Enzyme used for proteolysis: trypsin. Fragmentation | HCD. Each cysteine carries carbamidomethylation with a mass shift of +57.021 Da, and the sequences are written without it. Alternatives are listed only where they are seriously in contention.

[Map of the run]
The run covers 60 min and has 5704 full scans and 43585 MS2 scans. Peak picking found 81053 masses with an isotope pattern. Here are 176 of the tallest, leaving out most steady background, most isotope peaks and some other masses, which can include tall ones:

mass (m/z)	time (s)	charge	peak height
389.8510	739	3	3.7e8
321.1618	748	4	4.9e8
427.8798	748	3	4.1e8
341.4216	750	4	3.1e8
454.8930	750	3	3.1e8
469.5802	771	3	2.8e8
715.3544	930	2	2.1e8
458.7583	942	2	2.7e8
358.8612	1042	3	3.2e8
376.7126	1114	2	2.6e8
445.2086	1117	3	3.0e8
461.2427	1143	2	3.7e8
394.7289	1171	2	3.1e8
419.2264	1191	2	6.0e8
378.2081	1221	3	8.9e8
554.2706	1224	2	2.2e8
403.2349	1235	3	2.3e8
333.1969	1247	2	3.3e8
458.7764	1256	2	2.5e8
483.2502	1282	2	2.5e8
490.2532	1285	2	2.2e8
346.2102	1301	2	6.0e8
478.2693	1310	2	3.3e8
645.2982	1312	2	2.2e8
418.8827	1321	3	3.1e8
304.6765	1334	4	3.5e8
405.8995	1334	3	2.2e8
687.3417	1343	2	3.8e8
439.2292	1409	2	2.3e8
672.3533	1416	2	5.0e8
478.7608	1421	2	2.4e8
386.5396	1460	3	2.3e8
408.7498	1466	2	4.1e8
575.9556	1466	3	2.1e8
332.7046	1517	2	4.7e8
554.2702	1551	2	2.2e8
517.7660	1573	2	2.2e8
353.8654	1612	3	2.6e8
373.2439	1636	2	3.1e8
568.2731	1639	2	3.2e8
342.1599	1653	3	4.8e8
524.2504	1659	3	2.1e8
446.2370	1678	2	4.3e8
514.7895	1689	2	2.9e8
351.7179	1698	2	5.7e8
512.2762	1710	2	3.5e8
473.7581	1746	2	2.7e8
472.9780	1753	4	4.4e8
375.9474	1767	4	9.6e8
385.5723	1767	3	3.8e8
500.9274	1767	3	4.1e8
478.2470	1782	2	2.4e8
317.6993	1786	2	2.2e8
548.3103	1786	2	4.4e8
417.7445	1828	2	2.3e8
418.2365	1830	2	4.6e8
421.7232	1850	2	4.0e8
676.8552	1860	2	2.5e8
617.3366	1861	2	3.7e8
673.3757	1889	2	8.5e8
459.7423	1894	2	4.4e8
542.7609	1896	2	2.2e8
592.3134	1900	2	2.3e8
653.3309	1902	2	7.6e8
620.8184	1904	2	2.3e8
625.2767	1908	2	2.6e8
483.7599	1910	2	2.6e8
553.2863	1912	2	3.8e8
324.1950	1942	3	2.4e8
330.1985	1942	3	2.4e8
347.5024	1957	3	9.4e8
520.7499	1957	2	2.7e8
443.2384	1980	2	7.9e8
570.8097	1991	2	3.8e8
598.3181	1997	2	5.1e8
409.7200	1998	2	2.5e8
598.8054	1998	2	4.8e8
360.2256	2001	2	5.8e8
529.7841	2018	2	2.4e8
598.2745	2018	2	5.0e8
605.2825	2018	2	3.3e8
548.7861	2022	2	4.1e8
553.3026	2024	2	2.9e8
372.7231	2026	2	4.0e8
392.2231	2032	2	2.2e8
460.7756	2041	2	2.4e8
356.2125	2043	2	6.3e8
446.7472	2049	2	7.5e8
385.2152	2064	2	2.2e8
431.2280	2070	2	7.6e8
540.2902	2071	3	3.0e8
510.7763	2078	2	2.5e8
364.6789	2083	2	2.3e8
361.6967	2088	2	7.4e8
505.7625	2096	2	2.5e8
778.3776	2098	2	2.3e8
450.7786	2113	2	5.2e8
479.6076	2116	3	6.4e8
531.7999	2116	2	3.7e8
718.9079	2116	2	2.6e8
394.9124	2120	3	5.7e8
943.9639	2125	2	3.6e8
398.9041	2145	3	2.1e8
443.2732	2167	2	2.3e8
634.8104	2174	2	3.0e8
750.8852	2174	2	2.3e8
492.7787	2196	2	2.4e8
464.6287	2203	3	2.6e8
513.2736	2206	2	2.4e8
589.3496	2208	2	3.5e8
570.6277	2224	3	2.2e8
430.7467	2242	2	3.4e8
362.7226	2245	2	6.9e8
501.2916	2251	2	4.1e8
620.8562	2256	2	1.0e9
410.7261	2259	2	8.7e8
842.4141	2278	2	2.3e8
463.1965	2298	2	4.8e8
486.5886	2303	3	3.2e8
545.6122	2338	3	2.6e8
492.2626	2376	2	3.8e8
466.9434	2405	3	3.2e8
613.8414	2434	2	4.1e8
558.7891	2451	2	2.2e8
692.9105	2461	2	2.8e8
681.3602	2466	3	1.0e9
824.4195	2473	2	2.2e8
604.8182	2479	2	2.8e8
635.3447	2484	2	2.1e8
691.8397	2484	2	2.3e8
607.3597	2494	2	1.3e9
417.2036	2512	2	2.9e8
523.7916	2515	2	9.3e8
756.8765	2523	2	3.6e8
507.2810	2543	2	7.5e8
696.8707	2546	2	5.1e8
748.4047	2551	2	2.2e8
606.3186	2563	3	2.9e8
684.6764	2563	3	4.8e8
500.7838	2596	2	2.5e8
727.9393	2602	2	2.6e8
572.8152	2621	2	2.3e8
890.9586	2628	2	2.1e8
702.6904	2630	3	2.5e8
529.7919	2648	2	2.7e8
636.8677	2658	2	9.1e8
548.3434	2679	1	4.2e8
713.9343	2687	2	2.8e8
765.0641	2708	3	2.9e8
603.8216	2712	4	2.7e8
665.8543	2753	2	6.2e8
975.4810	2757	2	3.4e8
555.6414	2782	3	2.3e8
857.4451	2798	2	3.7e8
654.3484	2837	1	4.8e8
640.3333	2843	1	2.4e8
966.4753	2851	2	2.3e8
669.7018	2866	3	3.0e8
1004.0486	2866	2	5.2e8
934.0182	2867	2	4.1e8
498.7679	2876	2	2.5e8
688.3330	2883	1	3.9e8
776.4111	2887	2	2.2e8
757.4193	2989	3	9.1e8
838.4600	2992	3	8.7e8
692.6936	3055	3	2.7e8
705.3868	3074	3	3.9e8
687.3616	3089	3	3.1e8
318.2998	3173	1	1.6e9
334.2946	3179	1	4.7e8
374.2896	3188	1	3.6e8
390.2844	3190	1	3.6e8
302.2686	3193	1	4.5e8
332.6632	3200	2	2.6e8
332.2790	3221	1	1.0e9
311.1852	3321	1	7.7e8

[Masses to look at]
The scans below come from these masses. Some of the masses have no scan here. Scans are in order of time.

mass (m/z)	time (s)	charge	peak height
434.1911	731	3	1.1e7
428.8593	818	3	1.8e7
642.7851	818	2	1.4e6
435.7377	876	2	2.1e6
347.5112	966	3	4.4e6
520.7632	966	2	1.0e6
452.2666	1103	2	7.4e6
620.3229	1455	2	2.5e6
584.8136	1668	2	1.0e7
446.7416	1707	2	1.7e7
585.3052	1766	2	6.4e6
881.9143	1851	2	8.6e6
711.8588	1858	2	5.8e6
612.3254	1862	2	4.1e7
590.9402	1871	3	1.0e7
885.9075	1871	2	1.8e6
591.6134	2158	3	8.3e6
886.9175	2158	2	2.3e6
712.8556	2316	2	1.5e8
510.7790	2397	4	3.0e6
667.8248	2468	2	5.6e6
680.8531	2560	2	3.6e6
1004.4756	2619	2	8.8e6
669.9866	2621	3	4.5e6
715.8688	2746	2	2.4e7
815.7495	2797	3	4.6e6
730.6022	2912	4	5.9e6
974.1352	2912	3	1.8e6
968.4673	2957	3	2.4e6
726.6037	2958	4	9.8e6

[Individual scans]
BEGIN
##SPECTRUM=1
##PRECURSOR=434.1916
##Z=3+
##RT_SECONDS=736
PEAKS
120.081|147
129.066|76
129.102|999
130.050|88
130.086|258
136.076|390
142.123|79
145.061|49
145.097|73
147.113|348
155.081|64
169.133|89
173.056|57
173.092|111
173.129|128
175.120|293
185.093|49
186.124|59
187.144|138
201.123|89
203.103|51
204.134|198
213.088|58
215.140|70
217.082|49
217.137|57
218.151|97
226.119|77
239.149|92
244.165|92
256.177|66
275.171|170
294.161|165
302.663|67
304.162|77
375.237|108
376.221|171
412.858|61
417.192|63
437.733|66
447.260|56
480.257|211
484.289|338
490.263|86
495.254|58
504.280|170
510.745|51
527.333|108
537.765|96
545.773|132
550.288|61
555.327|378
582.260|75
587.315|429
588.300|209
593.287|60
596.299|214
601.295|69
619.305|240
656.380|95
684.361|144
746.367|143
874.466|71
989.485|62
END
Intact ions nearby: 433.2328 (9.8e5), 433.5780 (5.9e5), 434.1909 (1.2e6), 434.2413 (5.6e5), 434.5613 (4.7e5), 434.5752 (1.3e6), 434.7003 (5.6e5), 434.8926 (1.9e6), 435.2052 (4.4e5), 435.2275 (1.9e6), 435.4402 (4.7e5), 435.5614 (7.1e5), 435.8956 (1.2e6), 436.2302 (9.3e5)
Identified fragments: 175.12 y1, 375.24 y3, 490.26 y4, 587.32 y5, 294.16 y5 2+, 510.75 y9-H2O 2+, 412.86 precursor-CH4SO 3+
Sequences that fit: {"M[Oxidation]DEANHPDSIR": "high, 90%"}

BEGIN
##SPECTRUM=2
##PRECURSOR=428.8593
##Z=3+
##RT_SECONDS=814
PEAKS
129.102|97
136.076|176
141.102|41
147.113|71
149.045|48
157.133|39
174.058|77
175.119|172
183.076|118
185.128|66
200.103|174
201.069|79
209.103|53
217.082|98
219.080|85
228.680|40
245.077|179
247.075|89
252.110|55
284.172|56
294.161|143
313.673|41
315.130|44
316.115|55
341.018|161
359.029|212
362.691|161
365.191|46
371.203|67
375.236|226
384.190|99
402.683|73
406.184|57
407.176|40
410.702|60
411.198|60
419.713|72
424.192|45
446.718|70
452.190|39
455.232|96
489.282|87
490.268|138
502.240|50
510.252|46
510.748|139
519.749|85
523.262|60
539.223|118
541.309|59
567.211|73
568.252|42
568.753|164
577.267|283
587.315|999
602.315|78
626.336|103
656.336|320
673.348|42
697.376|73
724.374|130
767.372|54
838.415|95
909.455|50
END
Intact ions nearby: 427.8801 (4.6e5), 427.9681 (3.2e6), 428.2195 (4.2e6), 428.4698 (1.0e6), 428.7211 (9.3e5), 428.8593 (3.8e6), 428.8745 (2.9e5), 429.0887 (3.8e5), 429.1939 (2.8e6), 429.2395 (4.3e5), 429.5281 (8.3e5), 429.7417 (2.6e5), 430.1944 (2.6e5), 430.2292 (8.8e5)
Against scan 1, the neutral mass is about 16.00 Da lighter. Recurring here: that scan's y1, y3, y4, y5 and y5 2+.
Identified fragments: 175.12 y1, 375.24 y3, 490.27 y4, 587.32 y5, 294.16 y5 2+, 724.37 y6, 362.69 y6 2+, 838.42 y7, 419.71 y7 2+, 909.46 y8, 455.23 y8 2+, 519.75 y9 2+, 577.27 y10 2+, 247.08 b2, 411.20 y7-NH3 2+, 446.72 y8-NH3 2+, 510.75 y9-H2O 2+, 568.75 y10-NH3 2+, 219.08 a2, 217.08 internal-DE-CO, 245.08 internal-DE, 252.11 internal-NH, 315.13 internal-EAN, 316.12 internal-DEA, 452.19 internal-EANH
Sequences that fit: {"MDEANHPDSIR": "very high, 99%"}
Probably mixed in: VQHASPAGTYAHTVNR [z=4] - 365.19 b3, 489.28 y4, 523.26 b5, 626.34 y5, 697.38 y6

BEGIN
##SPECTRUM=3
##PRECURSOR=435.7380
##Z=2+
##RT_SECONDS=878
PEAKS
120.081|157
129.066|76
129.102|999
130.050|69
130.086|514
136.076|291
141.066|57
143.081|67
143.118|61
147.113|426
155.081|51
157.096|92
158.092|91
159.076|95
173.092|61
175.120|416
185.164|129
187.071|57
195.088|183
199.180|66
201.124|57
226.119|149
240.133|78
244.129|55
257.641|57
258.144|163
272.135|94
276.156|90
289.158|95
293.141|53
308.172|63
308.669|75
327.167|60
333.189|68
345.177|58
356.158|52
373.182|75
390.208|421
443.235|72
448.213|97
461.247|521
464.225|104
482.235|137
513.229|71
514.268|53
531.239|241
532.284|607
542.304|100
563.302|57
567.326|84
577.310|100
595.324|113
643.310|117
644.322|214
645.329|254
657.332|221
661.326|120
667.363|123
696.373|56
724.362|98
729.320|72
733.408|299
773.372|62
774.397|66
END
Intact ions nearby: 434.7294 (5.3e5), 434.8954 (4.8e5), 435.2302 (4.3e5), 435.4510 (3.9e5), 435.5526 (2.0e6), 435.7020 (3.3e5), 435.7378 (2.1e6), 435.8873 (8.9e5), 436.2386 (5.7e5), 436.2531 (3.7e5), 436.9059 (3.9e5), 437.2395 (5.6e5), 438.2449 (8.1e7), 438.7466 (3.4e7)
Identified fragments: 147.11 y1, 276.16 y2, 563.30 y5, 733.41 y7, 195.09 b2, 308.17 b3, 482.24 b5, 595.32 b6, 724.36 b7, 129.10 y1-H2O, 130.09 y1-NH3, 258.14 y2-H2O, 464.23 b5-H2O, 577.31 b6-H2O, 289.16 b6-H2O 2+, 567.33 a6, 345.18 internal-GLSS
Sequences that fit: {"HGLSSLEK": "high, 90%"}

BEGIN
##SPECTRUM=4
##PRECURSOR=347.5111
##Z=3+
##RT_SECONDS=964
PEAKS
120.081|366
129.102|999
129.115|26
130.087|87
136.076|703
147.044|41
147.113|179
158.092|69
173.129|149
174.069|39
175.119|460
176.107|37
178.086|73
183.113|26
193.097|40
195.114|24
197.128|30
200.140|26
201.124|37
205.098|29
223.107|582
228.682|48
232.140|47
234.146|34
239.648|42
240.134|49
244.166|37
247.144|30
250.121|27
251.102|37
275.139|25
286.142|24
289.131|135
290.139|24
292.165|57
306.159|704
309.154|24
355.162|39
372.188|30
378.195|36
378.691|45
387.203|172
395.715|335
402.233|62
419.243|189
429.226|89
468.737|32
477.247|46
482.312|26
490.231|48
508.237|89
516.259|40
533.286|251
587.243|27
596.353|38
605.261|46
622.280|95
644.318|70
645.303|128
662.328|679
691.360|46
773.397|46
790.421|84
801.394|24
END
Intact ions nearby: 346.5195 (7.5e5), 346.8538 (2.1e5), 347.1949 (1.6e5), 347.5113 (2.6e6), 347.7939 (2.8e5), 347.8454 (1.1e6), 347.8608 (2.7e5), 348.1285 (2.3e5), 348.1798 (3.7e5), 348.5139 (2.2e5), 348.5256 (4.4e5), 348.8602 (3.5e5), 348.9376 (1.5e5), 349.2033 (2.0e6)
Identified fragments: 175.12 y1, 306.16 y2, 419.24 y3, 533.29 y4, 662.33 y5, 790.42 y6, 395.72 y6 2+, 477.25 y7 2+, 251.10 b2, 508.24 b4, 622.28 b5, 158.09 y1-NH3, 289.13 y2-NH3, 516.26 y4-NH3, 644.32 y5-H2O, 645.30 y5-NH3, 773.40 y6-NH3, 387.20 y6-NH3 2+, 468.74 y7-NH3 2+, 490.23 b4-H2O, 605.26 b5-NH3, 223.11 a2, 292.17 internal-YK, 372.19 internal-KEN, 129.12 immonium R, 136.08 immonium Y
Sequences that fit: {"SYKENIMR": "very high, 99%"}

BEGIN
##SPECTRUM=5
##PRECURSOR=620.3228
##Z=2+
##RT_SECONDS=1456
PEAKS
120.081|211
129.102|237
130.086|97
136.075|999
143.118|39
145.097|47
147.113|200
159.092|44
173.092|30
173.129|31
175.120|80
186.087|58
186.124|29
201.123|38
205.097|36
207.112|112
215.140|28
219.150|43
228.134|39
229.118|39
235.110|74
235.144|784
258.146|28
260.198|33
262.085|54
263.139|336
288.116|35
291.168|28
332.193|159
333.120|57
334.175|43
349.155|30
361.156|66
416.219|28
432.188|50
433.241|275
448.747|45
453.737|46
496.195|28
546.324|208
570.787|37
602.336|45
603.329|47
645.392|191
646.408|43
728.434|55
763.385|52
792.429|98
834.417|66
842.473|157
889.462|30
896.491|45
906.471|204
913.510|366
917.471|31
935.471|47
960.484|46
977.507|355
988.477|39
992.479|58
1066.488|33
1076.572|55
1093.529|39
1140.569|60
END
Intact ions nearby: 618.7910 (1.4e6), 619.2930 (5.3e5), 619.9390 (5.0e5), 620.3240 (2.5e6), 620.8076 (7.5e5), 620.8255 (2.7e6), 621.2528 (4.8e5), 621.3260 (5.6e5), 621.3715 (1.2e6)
Identified fragments: 147.11 y1, 332.19 y3, 433.24 y4, 546.32 y5, 645.39 y6, 792.43 y7, 906.47 y8, 453.74 y8 2+, 977.51 y9, 1140.57 y10, 570.79 y10 2+, 263.14 b2, 334.18 b3, 1093.53 b10, 129.10 y1-H2O, 130.09 y1-NH3, 258.15 y2-NH3, 728.43 y7-CH4SO, 842.47 y8-CH4SO, 913.51 y9-CH4SO, 960.48 y9-NH3, 1076.57 y10-CH4SO, 235.14 a2, 186.09 internal-AN, 215.14 internal-LT, 262.09 internal-NM[Oxidation], 333.12 internal-ANM[Oxidation], 361.16 internal-NM[Oxidation]V, 432.19 internal-ANM[Oxidation]V, 136.08 immonium Y
Sequences that fit: {"VYANM[Oxidation]VLTGQK": "very high, 99%"}

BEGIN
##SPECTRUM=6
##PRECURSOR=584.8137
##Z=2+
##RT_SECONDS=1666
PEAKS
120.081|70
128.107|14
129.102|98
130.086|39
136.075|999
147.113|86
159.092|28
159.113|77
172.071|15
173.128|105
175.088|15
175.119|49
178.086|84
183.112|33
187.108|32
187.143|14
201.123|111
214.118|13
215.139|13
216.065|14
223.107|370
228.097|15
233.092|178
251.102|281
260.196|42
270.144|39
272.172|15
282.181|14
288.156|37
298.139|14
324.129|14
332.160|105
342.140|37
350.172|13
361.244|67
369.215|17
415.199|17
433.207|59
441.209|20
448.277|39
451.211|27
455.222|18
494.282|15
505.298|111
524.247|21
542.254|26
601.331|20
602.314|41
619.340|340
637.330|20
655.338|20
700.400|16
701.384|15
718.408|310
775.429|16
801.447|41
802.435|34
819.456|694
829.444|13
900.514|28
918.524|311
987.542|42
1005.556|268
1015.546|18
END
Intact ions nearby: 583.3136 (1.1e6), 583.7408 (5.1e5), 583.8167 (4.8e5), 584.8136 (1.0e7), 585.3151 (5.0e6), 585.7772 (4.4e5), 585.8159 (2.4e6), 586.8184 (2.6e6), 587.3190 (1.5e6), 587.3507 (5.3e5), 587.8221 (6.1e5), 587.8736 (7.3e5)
Identified fragments: 147.11 y1, 260.20 y2, 361.24 y3, 448.28 y4, 505.30 y5, 619.34 y6, 718.41 y7, 819.46 y8, 918.52 y9, 1005.56 y10, 251.10 b2, 350.17 b3, 129.10 y1-H2O, 130.09 y1-NH3, 601.33 y6-H2O, 602.31 y6-NH3, 700.40 y7-H2O, 701.38 y7-NH3, 801.45 y8-H2O, 802.44 y8-NH3, 900.51 y9-H2O, 987.54 y10-H2O, 233.09 b2-H2O, 332.16 b3-H2O, 433.21 b4-H2O, 223.11 a2, 159.11 internal-SV-CO, 172.07 internal-NG, 173.13 internal-VT-CO, 183.11 internal-VT-H2O, 187.11 internal-SV, 187.14 internal-TL-CO, 201.12 internal-VT, 214.12 internal-VN, 215.14 internal-TL, 270.14 internal-SVT-H2O, 288.16 internal-SVT, 136.08 immonium Y
Sequences that fit: {"YSVTVNGSTLK": "very high, 99%"}

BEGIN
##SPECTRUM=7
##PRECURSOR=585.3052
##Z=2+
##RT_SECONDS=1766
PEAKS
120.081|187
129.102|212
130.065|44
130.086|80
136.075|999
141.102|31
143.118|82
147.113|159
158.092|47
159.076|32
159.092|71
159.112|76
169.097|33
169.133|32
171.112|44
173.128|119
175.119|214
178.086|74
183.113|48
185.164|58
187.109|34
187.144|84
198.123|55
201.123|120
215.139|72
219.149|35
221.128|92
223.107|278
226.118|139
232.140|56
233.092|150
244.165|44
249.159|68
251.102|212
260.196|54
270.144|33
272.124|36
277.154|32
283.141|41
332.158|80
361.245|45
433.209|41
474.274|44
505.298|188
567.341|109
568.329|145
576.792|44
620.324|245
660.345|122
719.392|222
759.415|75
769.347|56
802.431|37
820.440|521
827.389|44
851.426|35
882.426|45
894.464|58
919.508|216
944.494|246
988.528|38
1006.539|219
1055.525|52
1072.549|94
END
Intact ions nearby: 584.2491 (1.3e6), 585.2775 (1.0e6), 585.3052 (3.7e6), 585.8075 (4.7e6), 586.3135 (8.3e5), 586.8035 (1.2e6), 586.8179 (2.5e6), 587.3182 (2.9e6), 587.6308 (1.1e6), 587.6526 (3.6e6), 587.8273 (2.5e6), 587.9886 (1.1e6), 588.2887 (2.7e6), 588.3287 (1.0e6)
Relative to scan 6, this peptide measures about 0.98 Da heavier. Recurring here: scan 6's b2, y1, y2, y3 and y5. Shifted by that mass: scan 6's y6 to 620.32, y7 to 719.39, y8 to 820.44, y9 to 919.51, y10 to 1006.54.
Identified fragments: 147.11 y1, 260.20 y2, 361.25 y3, 505.30 y5, 620.32 y6, 719.39 y7, 820.44 y8, 919.51 y9, 1006.54 y10, 251.10 b2, 129.10 y1-H2O, 130.09 y1-NH3, 802.43 y8-H2O, 988.53 y10-H2O, 233.09 b2-H2O, 332.16 b3-H2O, 433.21 b4-H2O, 223.11 a2, 576.79 precursor-NH3 2+, 159.11 internal-SV-CO, 169.10 internal-SV-H2O, 173.13 internal-VT-CO, 183.11 internal-VT-H2O, 187.11 internal-SV, 187.14 internal-TL-CO, 201.12 internal-VT, 215.14 internal-TL, 272.12 internal-VN[Deamidated]G, 136.08 immonium Y
Sequences that fit: {"YSVTVN[Deamidated]GSTLK": "very high, 99%"}

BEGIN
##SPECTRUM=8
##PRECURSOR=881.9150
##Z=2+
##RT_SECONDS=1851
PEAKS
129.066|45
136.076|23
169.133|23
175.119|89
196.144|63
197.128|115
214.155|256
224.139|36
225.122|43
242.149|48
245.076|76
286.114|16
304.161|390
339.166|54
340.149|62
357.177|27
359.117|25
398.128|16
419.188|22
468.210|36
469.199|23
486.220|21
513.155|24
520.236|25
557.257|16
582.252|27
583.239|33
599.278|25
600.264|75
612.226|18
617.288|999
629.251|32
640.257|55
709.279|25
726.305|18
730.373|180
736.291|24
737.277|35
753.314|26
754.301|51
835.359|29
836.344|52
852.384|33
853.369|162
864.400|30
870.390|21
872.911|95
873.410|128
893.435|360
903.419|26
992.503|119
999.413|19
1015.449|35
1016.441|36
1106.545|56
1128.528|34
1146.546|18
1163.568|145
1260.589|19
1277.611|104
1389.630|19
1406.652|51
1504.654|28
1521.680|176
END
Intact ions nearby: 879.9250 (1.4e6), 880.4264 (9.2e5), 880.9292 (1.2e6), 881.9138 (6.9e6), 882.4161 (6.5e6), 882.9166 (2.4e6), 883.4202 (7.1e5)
Identified fragments: 175.12 y1, 304.16 y2, 419.19 y3, 520.24 y4, 617.29 y5, 730.37 y6, 893.44 y7, 992.50 y8, 1106.55 y9, 1163.57 y10, 1277.61 y11, 1406.65 y12, 1521.68 y13, 242.15 b2, 357.18 b3, 486.22 b4, 600.26 b5, 870.39 b8, 1146.55 b10, 599.28 y5-H2O, 1260.59 y11-NH3, 1389.63 y12-NH3, 1504.65 y13-NH3, 224.14 b2-H2O, 225.12 b2-NH3, 339.17 b3-H2O, 340.15 b3-NH3, 468.21 b4-H2O, 582.25 b5-H2O, 583.24 b5-NH3, 640.26 b6-NH3, 753.31 b7-H2O, 754.30 b7-NH3, 852.38 b8-H2O, 853.37 b8-NH3, 1015.45 b9-H2O, 1128.53 b10-H2O, 214.16 a2, 872.91 precursor-H2O 2+, 245.08 internal-DE, 286.11 internal-NGN, 359.12 internal-DEN, 136.08 immonium Y, 873.41 precursor-H2O 2+ isotope
Sequences that fit: {"QIDENGNVYIPTDER": "very high, 99%"}

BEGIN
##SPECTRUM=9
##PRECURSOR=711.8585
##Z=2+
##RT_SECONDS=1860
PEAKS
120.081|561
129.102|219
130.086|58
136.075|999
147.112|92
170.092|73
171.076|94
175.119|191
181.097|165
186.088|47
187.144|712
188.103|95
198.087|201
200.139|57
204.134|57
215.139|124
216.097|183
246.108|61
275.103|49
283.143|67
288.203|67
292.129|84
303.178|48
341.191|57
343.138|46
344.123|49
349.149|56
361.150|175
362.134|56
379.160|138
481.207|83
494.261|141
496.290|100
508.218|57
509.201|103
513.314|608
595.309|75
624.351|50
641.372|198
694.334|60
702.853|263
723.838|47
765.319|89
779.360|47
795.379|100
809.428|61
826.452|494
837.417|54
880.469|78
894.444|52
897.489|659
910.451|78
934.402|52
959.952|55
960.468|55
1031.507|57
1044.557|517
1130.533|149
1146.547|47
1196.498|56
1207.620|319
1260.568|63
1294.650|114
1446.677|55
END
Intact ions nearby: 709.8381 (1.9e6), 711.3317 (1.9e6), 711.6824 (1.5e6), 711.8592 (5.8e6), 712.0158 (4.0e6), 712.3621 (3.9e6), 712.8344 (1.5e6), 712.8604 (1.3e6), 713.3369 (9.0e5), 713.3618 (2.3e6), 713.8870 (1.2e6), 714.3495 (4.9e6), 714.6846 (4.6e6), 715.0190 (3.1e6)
Identified fragments: 175.12 y1, 303.18 y2, 513.31 y4, 641.37 y5, 826.45 y7, 897.49 y8, 1044.56 y9, 1207.62 y10, 1294.65 y11, 216.10 b2, 379.16 b3, 496.29 y4-NH3, 624.35 y5-NH3, 809.43 y7-NH3, 880.47 y8-NH3, 198.09 b2-H2O, 361.15 b3-H2O, 362.13 b3-NH3, 508.22 b4-H2O, 509.20 b4-NH3, 765.32 b7-NH3, 188.10 a2, 702.85 precursor-H2O 2+, 186.09 internal-AN, 120.08 immonium F, 136.08 immonium Y
Sequences that fit: {"QSYFANAQPLQR": "very high, 99%"}

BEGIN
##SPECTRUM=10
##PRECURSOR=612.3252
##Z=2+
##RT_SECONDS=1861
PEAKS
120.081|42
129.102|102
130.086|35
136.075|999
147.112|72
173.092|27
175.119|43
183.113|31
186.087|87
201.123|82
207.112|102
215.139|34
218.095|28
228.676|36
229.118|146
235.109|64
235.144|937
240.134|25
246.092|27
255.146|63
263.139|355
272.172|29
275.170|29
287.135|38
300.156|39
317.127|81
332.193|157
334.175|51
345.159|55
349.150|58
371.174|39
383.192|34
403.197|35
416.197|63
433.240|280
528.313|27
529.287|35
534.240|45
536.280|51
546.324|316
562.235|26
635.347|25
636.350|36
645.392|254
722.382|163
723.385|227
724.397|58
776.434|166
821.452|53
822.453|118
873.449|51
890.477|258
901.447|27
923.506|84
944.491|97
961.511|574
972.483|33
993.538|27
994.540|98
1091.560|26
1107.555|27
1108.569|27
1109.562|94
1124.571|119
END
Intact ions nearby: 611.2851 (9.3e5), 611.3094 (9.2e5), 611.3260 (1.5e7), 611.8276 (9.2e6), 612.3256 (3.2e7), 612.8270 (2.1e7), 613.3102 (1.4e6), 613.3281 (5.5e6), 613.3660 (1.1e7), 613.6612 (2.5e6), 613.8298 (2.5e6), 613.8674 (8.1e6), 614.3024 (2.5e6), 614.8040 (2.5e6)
Compared with scan 5, this peptide measures about 16.00 Da lighter. Shared peaks include that scan's b2, b3, y1, y3, y4, y5 and y6. Shifted by that mass: that scan's y7 to 776.43, y8 to 890.48, y9 to 961.51, y10 to 1124.57.
Identified fragments: 147.11 y1, 275.17 y2, 332.19 y3, 433.24 y4, 546.32 y5, 645.39 y6, 776.43 y7, 890.48 y8, 961.51 y9, 1124.57 y10, 263.14 b2, 334.18 b3, 129.10 y1-H2O, 130.09 y1-NH3, 528.31 y5-H2O, 873.45 y8-NH3, 944.49 y9-NH3, 1107.56 y10-NH3, 562.24 b5-NH3, 235.14 a2, 186.09 internal-AN, 207.11 internal-YA-CO, 215.14 internal-LT, 218.10 internal-NM-CO, 235.11 internal-YA, 246.09 internal-NM, 287.14 internal-TGQ, 317.13 internal-ANM, 345.16 internal-NMV, 349.15 internal-YAN, 416.20 internal-ANMV, 136.08 immonium Y
Sequences that fit: {"VYANMVLTGQK": "very high, 99%"}

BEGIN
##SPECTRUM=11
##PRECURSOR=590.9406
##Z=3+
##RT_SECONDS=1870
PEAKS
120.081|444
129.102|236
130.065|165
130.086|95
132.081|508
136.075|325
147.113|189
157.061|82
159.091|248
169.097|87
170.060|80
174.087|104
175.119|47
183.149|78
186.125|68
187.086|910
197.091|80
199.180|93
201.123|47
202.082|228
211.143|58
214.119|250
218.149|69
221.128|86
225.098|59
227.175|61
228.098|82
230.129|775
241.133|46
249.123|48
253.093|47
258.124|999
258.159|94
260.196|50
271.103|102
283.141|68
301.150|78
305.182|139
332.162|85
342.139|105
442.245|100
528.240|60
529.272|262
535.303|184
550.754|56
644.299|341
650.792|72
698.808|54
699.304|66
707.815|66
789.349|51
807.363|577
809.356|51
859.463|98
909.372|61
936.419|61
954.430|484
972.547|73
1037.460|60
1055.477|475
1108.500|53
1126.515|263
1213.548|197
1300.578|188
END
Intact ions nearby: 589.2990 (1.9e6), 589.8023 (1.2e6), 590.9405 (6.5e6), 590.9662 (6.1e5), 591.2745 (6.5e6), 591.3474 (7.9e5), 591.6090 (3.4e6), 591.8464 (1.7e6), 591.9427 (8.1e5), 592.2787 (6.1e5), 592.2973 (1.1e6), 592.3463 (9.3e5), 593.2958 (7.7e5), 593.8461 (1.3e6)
Identified fragments: 147.11 y1, 218.15 y2, 305.18 y3, 442.25 y4, 529.27 y5, 644.30 y6, 807.36 y7, 954.43 y8, 1055.48 y9, 528.24 y9 2+, 1126.52 y10, 1213.55 y11, 1300.58 y12, 650.79 y12 2+, 707.82 y13 2+, 258.12 b2, 129.10 y1-H2O, 130.09 y1-NH3, 201.12 y2-NH3, 789.35 y7-H2O, 936.42 y8-H2O, 1037.46 y9-H2O, 1108.50 y10-H2O, 698.81 y13-H2O 2+, 699.30 b7-NH3, 230.13 a2, 174.09 internal-NS-CO, 186.13 internal-VN-CO, 202.08 internal-NS, 214.12 internal-VN, 221.13 internal-TF-CO, 225.10 internal-SH, 249.12 internal-TF, 283.14 internal-VNS-H2O, 301.15 internal-VNS, 120.08 immonium F, 136.08 immonium Y, 159.09 immonium W
Sequences that fit: {"AWVNSSATFYDSHSAK": "very high, 99%"}

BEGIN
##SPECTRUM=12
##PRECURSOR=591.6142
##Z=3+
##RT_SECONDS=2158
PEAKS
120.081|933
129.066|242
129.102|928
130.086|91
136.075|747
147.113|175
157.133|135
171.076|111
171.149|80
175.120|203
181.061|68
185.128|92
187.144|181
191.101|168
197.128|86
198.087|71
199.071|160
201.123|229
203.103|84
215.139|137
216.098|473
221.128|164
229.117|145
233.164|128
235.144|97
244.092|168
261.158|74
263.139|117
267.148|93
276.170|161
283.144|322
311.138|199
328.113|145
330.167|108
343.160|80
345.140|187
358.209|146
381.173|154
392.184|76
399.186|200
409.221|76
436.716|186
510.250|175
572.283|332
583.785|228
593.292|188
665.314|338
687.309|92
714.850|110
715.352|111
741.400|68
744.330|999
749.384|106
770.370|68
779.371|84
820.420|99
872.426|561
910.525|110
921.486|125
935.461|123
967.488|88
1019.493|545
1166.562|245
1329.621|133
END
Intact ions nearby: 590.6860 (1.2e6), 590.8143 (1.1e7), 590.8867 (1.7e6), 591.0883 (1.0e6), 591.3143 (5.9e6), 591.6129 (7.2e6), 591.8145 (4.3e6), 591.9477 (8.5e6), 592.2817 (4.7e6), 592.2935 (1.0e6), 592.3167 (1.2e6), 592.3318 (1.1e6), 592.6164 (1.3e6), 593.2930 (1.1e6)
Identified fragments: 175.12 y1, 409.22 y3, 572.28 y4, 687.31 y5, 744.33 y6, 872.43 y7, 436.72 y7 2+, 1019.49 y8, 510.25 y8 2+, 1166.56 y9, 583.79 y9 2+, 1329.62 y10, 665.31 y10 2+, 714.85 y11 2+, 779.37 y12 2+, 216.10 b2, 345.14 b3, 770.37 y12-H2O 2+, 198.09 b2-H2O, 199.07 b2-NH3, 328.11 b3-NH3, 201.12 internal-EV-CO, 229.12 internal-EV, 235.14 internal-VY-CO, 244.09 internal-NE, 263.14 internal-VY, 276.17 internal-FK, 283.14 internal-YF-CO, 311.14 internal-YF, 343.16 internal-NEV, 392.18 internal-EVY, 120.08 immonium F, 136.08 immonium Y, 715.35 y11 2+ isotope
Sequences that fit: {"TNEVYFFKGDYYAR": "very high, 99%"}

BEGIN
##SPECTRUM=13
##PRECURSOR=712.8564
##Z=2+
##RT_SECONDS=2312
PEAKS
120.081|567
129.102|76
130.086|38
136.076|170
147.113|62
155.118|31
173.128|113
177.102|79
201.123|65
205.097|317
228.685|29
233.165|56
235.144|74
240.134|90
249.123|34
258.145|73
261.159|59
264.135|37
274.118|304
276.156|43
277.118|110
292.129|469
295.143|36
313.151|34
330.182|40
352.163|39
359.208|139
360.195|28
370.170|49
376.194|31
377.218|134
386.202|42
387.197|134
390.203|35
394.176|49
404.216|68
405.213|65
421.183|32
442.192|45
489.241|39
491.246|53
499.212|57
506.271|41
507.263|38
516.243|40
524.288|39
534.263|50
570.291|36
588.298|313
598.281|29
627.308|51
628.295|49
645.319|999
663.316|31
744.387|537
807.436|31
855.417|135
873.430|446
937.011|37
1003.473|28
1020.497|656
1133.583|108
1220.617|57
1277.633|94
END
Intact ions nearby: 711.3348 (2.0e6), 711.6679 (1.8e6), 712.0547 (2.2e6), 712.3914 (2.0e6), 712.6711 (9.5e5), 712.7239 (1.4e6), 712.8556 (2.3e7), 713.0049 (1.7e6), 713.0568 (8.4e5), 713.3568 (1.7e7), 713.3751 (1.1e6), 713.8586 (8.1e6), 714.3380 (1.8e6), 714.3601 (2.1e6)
Identified fragments: 147.11 y1, 276.16 y2, 404.22 y3, 491.25 y4, 588.30 y5, 645.32 y6, 744.39 y7, 873.43 y8, 1020.50 y9, 1133.58 y10, 1220.62 y11, 1277.63 y12, 205.10 b2, 292.13 b3, 405.21 b4, 129.10 y1-H2O, 130.09 y1-NH3, 258.15 y2-H2O, 386.20 y3-H2O, 570.29 y5-H2O, 627.31 y6-H2O, 628.30 y6-NH3, 855.42 y8-H2O, 274.12 b3-H2O, 663.32 b6-H2O, 177.10 a2, 264.14 a3, 377.22 a4, 173.13 internal-SL-CO, 201.12 internal-SL, 233.17 internal-LF-CO, 249.12 internal-FE-CO, 261.16 internal-LF, 277.12 internal-FE, 313.15 internal-PSQ, 370.17 internal-GPSQ, 390.20 internal-LFE, 442.19 internal-PSQE, 120.08 immonium F
Sequences that fit: {"FGSLFEVGPSQEK": "very high, 99%"}

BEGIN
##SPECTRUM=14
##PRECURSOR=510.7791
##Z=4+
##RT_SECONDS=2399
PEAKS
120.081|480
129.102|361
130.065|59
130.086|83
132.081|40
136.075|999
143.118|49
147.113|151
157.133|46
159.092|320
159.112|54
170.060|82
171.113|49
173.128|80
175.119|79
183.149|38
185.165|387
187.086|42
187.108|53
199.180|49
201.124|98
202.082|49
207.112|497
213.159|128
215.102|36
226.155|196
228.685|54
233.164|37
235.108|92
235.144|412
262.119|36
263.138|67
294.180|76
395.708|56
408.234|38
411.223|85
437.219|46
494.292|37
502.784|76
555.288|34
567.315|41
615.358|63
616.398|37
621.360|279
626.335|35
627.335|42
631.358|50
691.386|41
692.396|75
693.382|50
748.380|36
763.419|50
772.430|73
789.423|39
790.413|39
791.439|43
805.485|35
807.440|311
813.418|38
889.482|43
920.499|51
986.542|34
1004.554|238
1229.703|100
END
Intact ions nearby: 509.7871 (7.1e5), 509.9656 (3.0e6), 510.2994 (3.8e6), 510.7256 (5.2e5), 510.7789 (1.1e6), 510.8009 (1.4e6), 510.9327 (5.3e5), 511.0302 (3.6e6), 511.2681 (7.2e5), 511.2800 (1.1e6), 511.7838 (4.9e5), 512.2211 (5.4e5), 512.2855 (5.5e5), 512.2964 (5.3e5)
Identified fragments: 147.11 y1, 294.18 y2, 494.29 y4, 631.36 y5, 1004.55 y8, 502.78 y8 2+, 1229.70 y10, 615.36 y10 2+, 772.43 y13 2+, 889.48 y15 2+, 263.14 b2, 129.10 y1-H2O, 130.09 y1-NH3, 986.54 y8-H2O, 763.42 y13-H2O 2+, 235.14 a2, 159.11 internal-VS-CO, 173.13 internal-SL-CO, 187.11 internal-VS, 201.12 internal-SL, 202.08 internal-NS, 207.11 internal-SF-CO, 226.16 internal-PK, 235.11 internal-SF, 262.12 internal-FN, 120.08 immonium F, 136.08 immonium Y
Sequences that fit: {"YVSFNSLPKPYLHTVFK": "very high, 99%"}

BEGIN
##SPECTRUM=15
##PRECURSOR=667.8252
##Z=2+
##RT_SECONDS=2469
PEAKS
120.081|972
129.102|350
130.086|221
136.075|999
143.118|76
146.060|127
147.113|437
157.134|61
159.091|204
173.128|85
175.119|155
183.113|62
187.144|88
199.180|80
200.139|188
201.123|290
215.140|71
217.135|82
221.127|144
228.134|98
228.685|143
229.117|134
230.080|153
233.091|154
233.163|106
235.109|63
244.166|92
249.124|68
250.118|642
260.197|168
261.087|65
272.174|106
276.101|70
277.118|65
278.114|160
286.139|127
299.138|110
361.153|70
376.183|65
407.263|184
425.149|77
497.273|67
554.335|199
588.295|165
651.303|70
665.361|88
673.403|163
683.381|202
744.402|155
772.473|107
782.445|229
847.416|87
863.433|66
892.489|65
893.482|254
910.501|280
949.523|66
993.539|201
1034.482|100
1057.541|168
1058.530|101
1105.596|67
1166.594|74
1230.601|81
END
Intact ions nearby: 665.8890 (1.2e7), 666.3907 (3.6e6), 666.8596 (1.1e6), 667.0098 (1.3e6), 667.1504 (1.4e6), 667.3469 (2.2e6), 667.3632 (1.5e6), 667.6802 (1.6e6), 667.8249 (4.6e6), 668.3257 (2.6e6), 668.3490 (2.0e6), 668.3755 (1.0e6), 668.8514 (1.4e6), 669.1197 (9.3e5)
Identified fragments: 147.11 y1, 260.20 y2, 407.26 y3, 554.34 y4, 683.38 y5, 782.45 y6, 910.50 y7, 1057.54 y8, 278.11 b2, 425.15 b3, 129.10 y1-H2O, 130.09 y1-NH3, 665.36 y5-H2O, 892.49 y7-H2O, 893.48 y7-NH3, 993.54 y8-CH4SO, 261.09 b2-NH3, 361.15 b3-CH4SO, 250.12 a2, 200.14 internal-QV-CO, 201.12 internal-VE-CO, 228.13 internal-QV, 229.12 internal-VE, 249.12 internal-EF-CO, 276.10 internal-M[Oxidation]Q, 277.12 internal-EF, 120.08 immonium F, 136.08 immonium Y
Sequences that fit: {"NYM[Oxidation]QVEFFLK": "very high, 99%"}

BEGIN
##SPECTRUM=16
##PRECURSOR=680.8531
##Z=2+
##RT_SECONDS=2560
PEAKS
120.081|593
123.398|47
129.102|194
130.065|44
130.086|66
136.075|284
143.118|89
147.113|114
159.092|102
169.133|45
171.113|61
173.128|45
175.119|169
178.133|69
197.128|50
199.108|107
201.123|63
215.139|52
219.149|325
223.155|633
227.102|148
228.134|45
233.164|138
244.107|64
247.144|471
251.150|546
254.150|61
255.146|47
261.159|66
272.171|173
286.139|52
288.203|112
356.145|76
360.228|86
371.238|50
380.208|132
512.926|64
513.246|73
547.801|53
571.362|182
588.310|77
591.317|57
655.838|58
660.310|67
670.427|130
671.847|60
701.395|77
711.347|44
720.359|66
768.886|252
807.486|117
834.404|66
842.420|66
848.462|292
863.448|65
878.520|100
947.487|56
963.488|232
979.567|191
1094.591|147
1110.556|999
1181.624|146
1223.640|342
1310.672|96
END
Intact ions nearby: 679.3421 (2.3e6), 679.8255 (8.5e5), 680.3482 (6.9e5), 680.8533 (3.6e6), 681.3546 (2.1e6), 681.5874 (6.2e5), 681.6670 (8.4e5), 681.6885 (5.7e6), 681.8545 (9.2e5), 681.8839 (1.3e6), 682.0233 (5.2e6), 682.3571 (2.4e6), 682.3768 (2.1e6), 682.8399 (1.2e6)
Identified fragments: 175.12 y1, 288.20 y2, 588.31 y5, 701.40 y6, 848.46 y7, 963.49 y8, 1110.56 y9, 1223.64 y10, 251.15 b2, 513.25 b4, 660.31 b5, 380.21 b3-H2O, 223.16 a2, 671.85 precursor-H2O 2+, 228.13 internal-IN, 233.16 internal-LF-CO, 261.16 internal-LF, 120.08 immonium F
Sequences that fit: {"HLFDFINGELR": "very high, 99%"}

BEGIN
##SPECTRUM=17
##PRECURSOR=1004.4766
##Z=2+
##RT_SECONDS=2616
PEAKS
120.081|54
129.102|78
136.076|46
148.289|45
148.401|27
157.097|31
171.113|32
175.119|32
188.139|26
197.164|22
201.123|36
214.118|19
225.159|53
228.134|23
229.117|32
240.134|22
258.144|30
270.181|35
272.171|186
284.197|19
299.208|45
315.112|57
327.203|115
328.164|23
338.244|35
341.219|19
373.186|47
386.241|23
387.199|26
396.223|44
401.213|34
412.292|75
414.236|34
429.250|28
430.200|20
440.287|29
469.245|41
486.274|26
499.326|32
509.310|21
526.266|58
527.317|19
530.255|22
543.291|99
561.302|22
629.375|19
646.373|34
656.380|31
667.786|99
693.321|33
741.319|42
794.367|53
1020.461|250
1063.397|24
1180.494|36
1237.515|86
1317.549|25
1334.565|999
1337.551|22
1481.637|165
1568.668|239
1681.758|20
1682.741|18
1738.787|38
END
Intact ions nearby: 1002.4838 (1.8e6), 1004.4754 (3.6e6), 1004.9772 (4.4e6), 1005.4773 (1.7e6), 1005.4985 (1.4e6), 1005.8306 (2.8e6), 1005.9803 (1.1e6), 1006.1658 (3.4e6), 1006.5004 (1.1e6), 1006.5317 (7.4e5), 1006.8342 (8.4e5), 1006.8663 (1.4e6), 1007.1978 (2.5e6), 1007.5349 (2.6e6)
Identified fragments: 175.12 y1, 272.17 y2, 401.21 y3, 530.26 y4, 693.32 y5, 794.37 y6, 1020.46 y8, 1180.49 y9, 1237.52 y10, 1334.57 y11, 667.79 y11 2+, 1481.64 y12, 741.32 y12 2+, 1568.67 y13, 1681.76 y14, 1738.79 y15, 157.10 b2, 270.18 b3, 327.20 b4, 440.29 b5, 527.32 b6, 1317.55 y11-NH3, 509.31 b6-H2O, 656.38 b7-H2O, 129.10 a2, 299.21 a4, 412.29 a5, 499.33 a6, 171.11 internal-LG, 201.12 internal-LS, 240.13 internal-GLS-H2O, 258.14 internal-GLS, 284.20 internal-LGL, 315.11 internal-PGC, 120.08 immonium F, 136.08 immonium Y
Sequences that fit: {"GVLGLSFPGCPETYEEPR": "very high, 99%"}

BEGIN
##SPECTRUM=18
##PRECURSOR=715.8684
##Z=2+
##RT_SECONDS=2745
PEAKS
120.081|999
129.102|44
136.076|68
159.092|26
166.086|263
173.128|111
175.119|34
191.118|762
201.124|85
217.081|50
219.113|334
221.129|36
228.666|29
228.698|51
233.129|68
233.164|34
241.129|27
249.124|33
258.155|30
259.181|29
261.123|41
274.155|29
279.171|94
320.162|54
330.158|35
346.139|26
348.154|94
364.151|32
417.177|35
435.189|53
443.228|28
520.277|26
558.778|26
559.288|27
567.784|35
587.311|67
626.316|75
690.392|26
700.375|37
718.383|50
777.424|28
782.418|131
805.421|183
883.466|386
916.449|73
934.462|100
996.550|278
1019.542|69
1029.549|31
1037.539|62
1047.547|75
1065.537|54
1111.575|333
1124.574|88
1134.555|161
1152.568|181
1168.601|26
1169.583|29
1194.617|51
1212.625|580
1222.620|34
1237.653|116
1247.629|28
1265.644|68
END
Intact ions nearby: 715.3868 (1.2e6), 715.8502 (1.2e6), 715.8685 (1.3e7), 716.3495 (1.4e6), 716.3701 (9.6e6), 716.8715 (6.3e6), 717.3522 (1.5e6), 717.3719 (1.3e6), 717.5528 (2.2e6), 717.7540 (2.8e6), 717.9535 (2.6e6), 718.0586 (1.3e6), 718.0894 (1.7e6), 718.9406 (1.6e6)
Identified fragments: 166.09 y1, 279.17 y2, 626.32 y5, 782.42 y6, 883.47 y7, 996.55 y8, 1111.58 y9, 1212.63 y10, 219.11 b2, 320.16 b3, 435.19 b4, 805.42 b7, 1065.54 b9, 1152.57 b10, 1265.64 b11, 1194.62 y10-H2O, 417.18 b4-H2O, 443.23 b8-NH3 2+, 1134.56 b10-H2O, 567.78 b10-H2O 2+, 191.12 a2, 777.42 a7, 1037.54 a9, 1124.57 a10, 1237.65 a11, 173.13 internal-SL-CO, 201.12 internal-SL, 217.08 internal-TD, 221.13 internal-FT-CO, 233.13 internal-PY-CO, 249.12 internal-FT, 258.16 internal-TR, 261.12 internal-PY, 346.14 internal-FTD-H2O, 348.15 internal-PYS, 364.15 internal-FTD, 120.08 immonium F, 136.08 immonium Y
Sequences that fit: {"AFTDLTRPYSLF": "very high, 99%"}

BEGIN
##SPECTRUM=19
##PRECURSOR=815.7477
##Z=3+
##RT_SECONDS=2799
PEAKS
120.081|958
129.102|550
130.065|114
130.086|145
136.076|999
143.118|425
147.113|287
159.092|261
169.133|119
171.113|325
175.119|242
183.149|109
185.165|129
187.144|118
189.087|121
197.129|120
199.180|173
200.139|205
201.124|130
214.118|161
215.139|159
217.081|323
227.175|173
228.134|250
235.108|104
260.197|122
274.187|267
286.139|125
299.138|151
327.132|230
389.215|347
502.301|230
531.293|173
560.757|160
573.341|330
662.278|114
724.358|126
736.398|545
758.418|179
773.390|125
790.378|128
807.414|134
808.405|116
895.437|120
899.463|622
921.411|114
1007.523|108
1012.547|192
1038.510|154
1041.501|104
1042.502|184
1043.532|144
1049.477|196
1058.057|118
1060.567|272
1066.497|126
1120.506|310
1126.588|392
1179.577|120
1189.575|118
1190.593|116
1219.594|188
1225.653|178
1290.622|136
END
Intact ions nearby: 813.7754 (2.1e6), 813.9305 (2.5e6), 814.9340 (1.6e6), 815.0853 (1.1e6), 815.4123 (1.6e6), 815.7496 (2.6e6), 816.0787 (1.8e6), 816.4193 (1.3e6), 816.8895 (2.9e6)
Identified fragments: 147.11 y1, 389.22 y5, 502.30 y6, 573.34 y7, 736.40 y8, 899.46 y9, 1012.55 y10, 1126.59 y11, 1225.65 y12, 171.11 b2, 286.14 b3, 662.28 b6, 790.38 b7, 921.41 b8, 1049.48 b9, 1120.51 b10, 560.76 b10 2+, 1219.59 b11, 773.39 b14 2+, 129.10 y1-H2O, 130.09 y1-NH3, 200.14 y2-H2O, 201.12 y2-NH3, 143.12 a2, 214.12 internal-VN, 228.13 internal-NL, 235.11 internal-YA, 299.14 internal-YY-CO, 327.13 internal-YY, 120.08 immonium F, 136.08 immonium Y
Sequences that fit: {"VADDFNKMQAVVNLYYALGGGAK isolated at M+1": "very high, 99%"}

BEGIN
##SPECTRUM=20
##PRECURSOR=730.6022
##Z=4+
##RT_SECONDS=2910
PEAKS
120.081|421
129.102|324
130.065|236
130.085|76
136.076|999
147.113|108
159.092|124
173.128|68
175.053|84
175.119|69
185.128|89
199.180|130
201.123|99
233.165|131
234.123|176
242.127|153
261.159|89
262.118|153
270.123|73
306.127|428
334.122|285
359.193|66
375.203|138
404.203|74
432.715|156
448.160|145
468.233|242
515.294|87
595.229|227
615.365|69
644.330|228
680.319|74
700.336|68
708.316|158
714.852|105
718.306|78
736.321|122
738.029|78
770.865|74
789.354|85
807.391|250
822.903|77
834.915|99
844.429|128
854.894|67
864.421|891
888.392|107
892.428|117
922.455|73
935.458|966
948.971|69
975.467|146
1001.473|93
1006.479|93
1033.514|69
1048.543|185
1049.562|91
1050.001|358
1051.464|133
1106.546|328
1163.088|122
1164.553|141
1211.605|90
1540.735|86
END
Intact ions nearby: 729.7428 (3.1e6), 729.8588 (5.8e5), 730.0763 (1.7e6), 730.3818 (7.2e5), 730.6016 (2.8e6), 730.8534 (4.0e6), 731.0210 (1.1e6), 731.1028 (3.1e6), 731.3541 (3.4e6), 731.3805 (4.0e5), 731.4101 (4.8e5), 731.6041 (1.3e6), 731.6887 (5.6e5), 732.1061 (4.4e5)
Identified fragments: 147.11 y1, 359.19 y3, 515.29 y4, 644.33 y5, 404.20 y6 2+, 864.42 y7, 432.72 y7 2+, 935.46 y8, 468.23 y8 2+, 1048.54 y9, 1211.61 y10, 1540.74 y13, 770.87 y13 2+, 834.92 y14 2+, 892.43 y15 2+, 948.97 y16 2+, 1006.48 y17 2+, 1050.00 y18 2+, 700.34 y18 3+, 1106.55 y19 2+, 738.03 y19 3+, 1163.09 y20 2+, 334.12 b2, 448.16 b3, 595.23 b4, 708.32 b5, 854.89 b14 2+, 129.10 y1-H2O, 130.09 y1-NH3, 270.12 b2-CH4SO, 306.13 a2, 680.32 a5, 173.13 internal-IS-CO, 185.13 internal-LA, 201.12 internal-IS, 233.17 internal-FI-CO, 234.12 internal-NF-CO, 261.16 internal-FI, 262.12 internal-NF, 375.20 internal-NFI, 120.08 immonium F, 136.08 immonium Y, 159.09 immonium W
Sequences that fit: {"M[Oxidation]WNFIISDLDKAEEYLAGYERPDK": "very high, 98%"}

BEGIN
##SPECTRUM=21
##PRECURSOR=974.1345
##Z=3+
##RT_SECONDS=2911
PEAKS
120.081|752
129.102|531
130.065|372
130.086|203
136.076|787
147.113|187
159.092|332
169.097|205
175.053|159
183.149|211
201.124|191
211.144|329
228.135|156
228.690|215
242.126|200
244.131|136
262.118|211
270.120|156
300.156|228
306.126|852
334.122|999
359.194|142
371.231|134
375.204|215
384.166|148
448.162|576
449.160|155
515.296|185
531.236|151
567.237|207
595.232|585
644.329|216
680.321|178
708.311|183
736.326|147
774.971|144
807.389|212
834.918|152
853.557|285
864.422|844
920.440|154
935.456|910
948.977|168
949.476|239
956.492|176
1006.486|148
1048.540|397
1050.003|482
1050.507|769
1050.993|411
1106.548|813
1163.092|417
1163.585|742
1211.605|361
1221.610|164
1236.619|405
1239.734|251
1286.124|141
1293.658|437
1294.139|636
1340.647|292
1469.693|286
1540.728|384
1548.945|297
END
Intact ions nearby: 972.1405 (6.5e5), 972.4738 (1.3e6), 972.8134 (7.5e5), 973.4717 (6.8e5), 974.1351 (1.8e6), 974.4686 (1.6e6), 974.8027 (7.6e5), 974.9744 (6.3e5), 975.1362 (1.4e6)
Identified fragments: 147.11 y1, 359.19 y3, 515.30 y4, 644.33 y5, 807.39 y6, 864.42 y7, 935.46 y8, 1048.54 y9, 1211.61 y10, 1340.65 y11, 1469.69 y12, 1540.73 y13, 834.92 y14 2+, 948.98 y16 2+, 1006.49 y17 2+, 1050.00 y18 2+, 1106.55 y19 2+, 1163.09 y20 2+, 1236.62 y21 2+, 1293.66 y22 2+, 334.12 b2, 448.16 b3, 595.23 b4, 708.31 b5, 129.10 y1-H2O, 130.09 y1-NH3, 244.13 y2-H2O, 384.17 b3-CH4SO, 531.24 b4-CH4SO, 306.13 a2, 567.24 a4, 680.32 a5, 201.12 internal-IS, 262.12 internal-NF, 375.20 internal-NFI, 120.08 immonium F, 136.08 immonium Y, 159.09 immonium W, 949.48 y16 2+ isotope, 1050.51 y18 2+ isotope, 1163.59 y20 2+ isotope
Sequences that fit: {"M[Oxidation]WNFIISDLDKAEEYLAGYERPDK isolated at M+1": "high, 95%", "MW[Oxidation]NFIISDLDKAEEYLAGYERPDK isolated at M+1": "very low, 5%"}
The peaks do not settle the modification site.

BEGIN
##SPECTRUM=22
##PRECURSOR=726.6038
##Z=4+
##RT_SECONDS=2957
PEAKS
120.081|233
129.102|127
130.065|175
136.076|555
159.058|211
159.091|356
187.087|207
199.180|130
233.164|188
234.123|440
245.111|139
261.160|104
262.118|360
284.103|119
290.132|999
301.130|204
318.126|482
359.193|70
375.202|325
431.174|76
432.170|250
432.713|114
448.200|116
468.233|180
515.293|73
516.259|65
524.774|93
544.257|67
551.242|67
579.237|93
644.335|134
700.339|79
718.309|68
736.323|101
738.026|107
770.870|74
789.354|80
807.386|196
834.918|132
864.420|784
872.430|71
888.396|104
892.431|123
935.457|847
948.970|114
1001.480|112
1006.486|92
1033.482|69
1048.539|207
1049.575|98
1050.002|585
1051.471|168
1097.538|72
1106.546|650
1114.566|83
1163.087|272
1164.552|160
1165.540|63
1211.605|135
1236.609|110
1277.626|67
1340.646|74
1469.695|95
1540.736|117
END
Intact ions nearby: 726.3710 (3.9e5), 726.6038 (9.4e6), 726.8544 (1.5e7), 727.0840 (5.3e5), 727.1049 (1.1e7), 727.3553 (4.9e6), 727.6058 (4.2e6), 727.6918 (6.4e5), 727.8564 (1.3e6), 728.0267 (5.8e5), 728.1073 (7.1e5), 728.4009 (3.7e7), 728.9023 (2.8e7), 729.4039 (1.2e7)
Relative to scan 20, the neutral mass is about 15.99 Da lighter. The peaks in common include that scan's y14 2+, y16 2+, y17 2+, y18 2+, y18 3+, y19 2+, y19 3+ and y20 2+. Shifted by that mass: scan 20's b2 to 318.13, b3 to 432.17, b4 to 579.24.
Identified fragments: 359.19 y3, 515.29 y4, 644.34 y5, 864.42 y7, 432.71 y7 2+, 935.46 y8, 468.23 y8 2+, 1048.54 y9, 524.77 y9 2+, 1211.61 y10, 1340.65 y11, 1469.70 y12, 1540.74 y13, 770.87 y13 2+, 834.92 y14 2+, 948.97 y16 2+, 1006.49 y17 2+, 1050.00 y18 2+, 700.34 y18 3+, 1106.55 y19 2+, 738.03 y19 3+, 1163.09 y20 2+, 1236.61 y21 2+, 318.13 b2, 432.17 b3, 579.24 b4, 892.43 b7, 129.10 y1-H2O, 245.11 y2-NH3, 516.26 y9-NH3 2+, 1097.54 y19-H2O 2+, 290.13 a2, 551.24 a4, 233.16 internal-FI-CO, 234.12 internal-NF-CO, 261.16 internal-FI, 262.12 internal-NF, 301.13 internal-WN, 375.20 internal-NFI, 431.17 internal-SDLD, 448.20 internal-WNF, 120.08 immonium F, 136.08 immonium Y, 159.09 immonium W
Sequences that fit: {"MWNFIISDLDKAEEYLAGYERPDK": "very high, 99%"}

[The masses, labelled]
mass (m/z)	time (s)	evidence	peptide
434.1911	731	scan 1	M[Oxidation]DEANHPDSIR
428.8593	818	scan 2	MDEANHPDSIR
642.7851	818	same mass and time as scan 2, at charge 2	MDEANHPDSIR
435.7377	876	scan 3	HGLSSLEK
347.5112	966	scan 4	SYKENIMR
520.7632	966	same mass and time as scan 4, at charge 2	SYKENIMR
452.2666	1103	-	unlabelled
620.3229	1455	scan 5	VYANM[Oxidation]VLTGQK
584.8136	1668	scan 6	YSVTVNGSTLK
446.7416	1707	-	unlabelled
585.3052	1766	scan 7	YSVTVN[Deamidated]GSTLK
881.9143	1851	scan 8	QIDENGNVYIPTDER
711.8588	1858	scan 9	QSYFANAQPLQR
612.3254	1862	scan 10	VYANMVLTGQK
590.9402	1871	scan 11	AWVNSSATFYDSHSAK
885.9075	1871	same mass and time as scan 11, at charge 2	AWVNSSATFYDSHSAK
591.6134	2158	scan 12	TNEVYFFKGDYYAR
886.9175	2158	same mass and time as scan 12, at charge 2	TNEVYFFKGDYYAR
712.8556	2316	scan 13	FGSLFEVGPSQEK
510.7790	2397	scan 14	YVSFNSLPKPYLHTVFK
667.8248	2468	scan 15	NYM[Oxidation]QVEFFLK
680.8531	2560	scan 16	HLFDFINGELR
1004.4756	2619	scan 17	GVLGLSFPGCPETYEEPR
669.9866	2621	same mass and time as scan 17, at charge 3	GVLGLSFPGCPETYEEPR
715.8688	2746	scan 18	AFTDLTRPYSLF
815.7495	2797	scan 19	VADDFNKMQAVVNLYYALGGGAK isolated at M+1
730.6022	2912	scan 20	M[Oxidation]WNFIISDLDKAEEYLAGYERPDK
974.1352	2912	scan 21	M[Oxidation]WNFIISDLDKAEEYLAGYERPDK isolated at M+1 (site uncertain)
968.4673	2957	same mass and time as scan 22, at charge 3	MWNFIISDLDKAEEYLAGYERPDK
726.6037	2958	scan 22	MWNFIISDLDKAEEYLAGYERPDK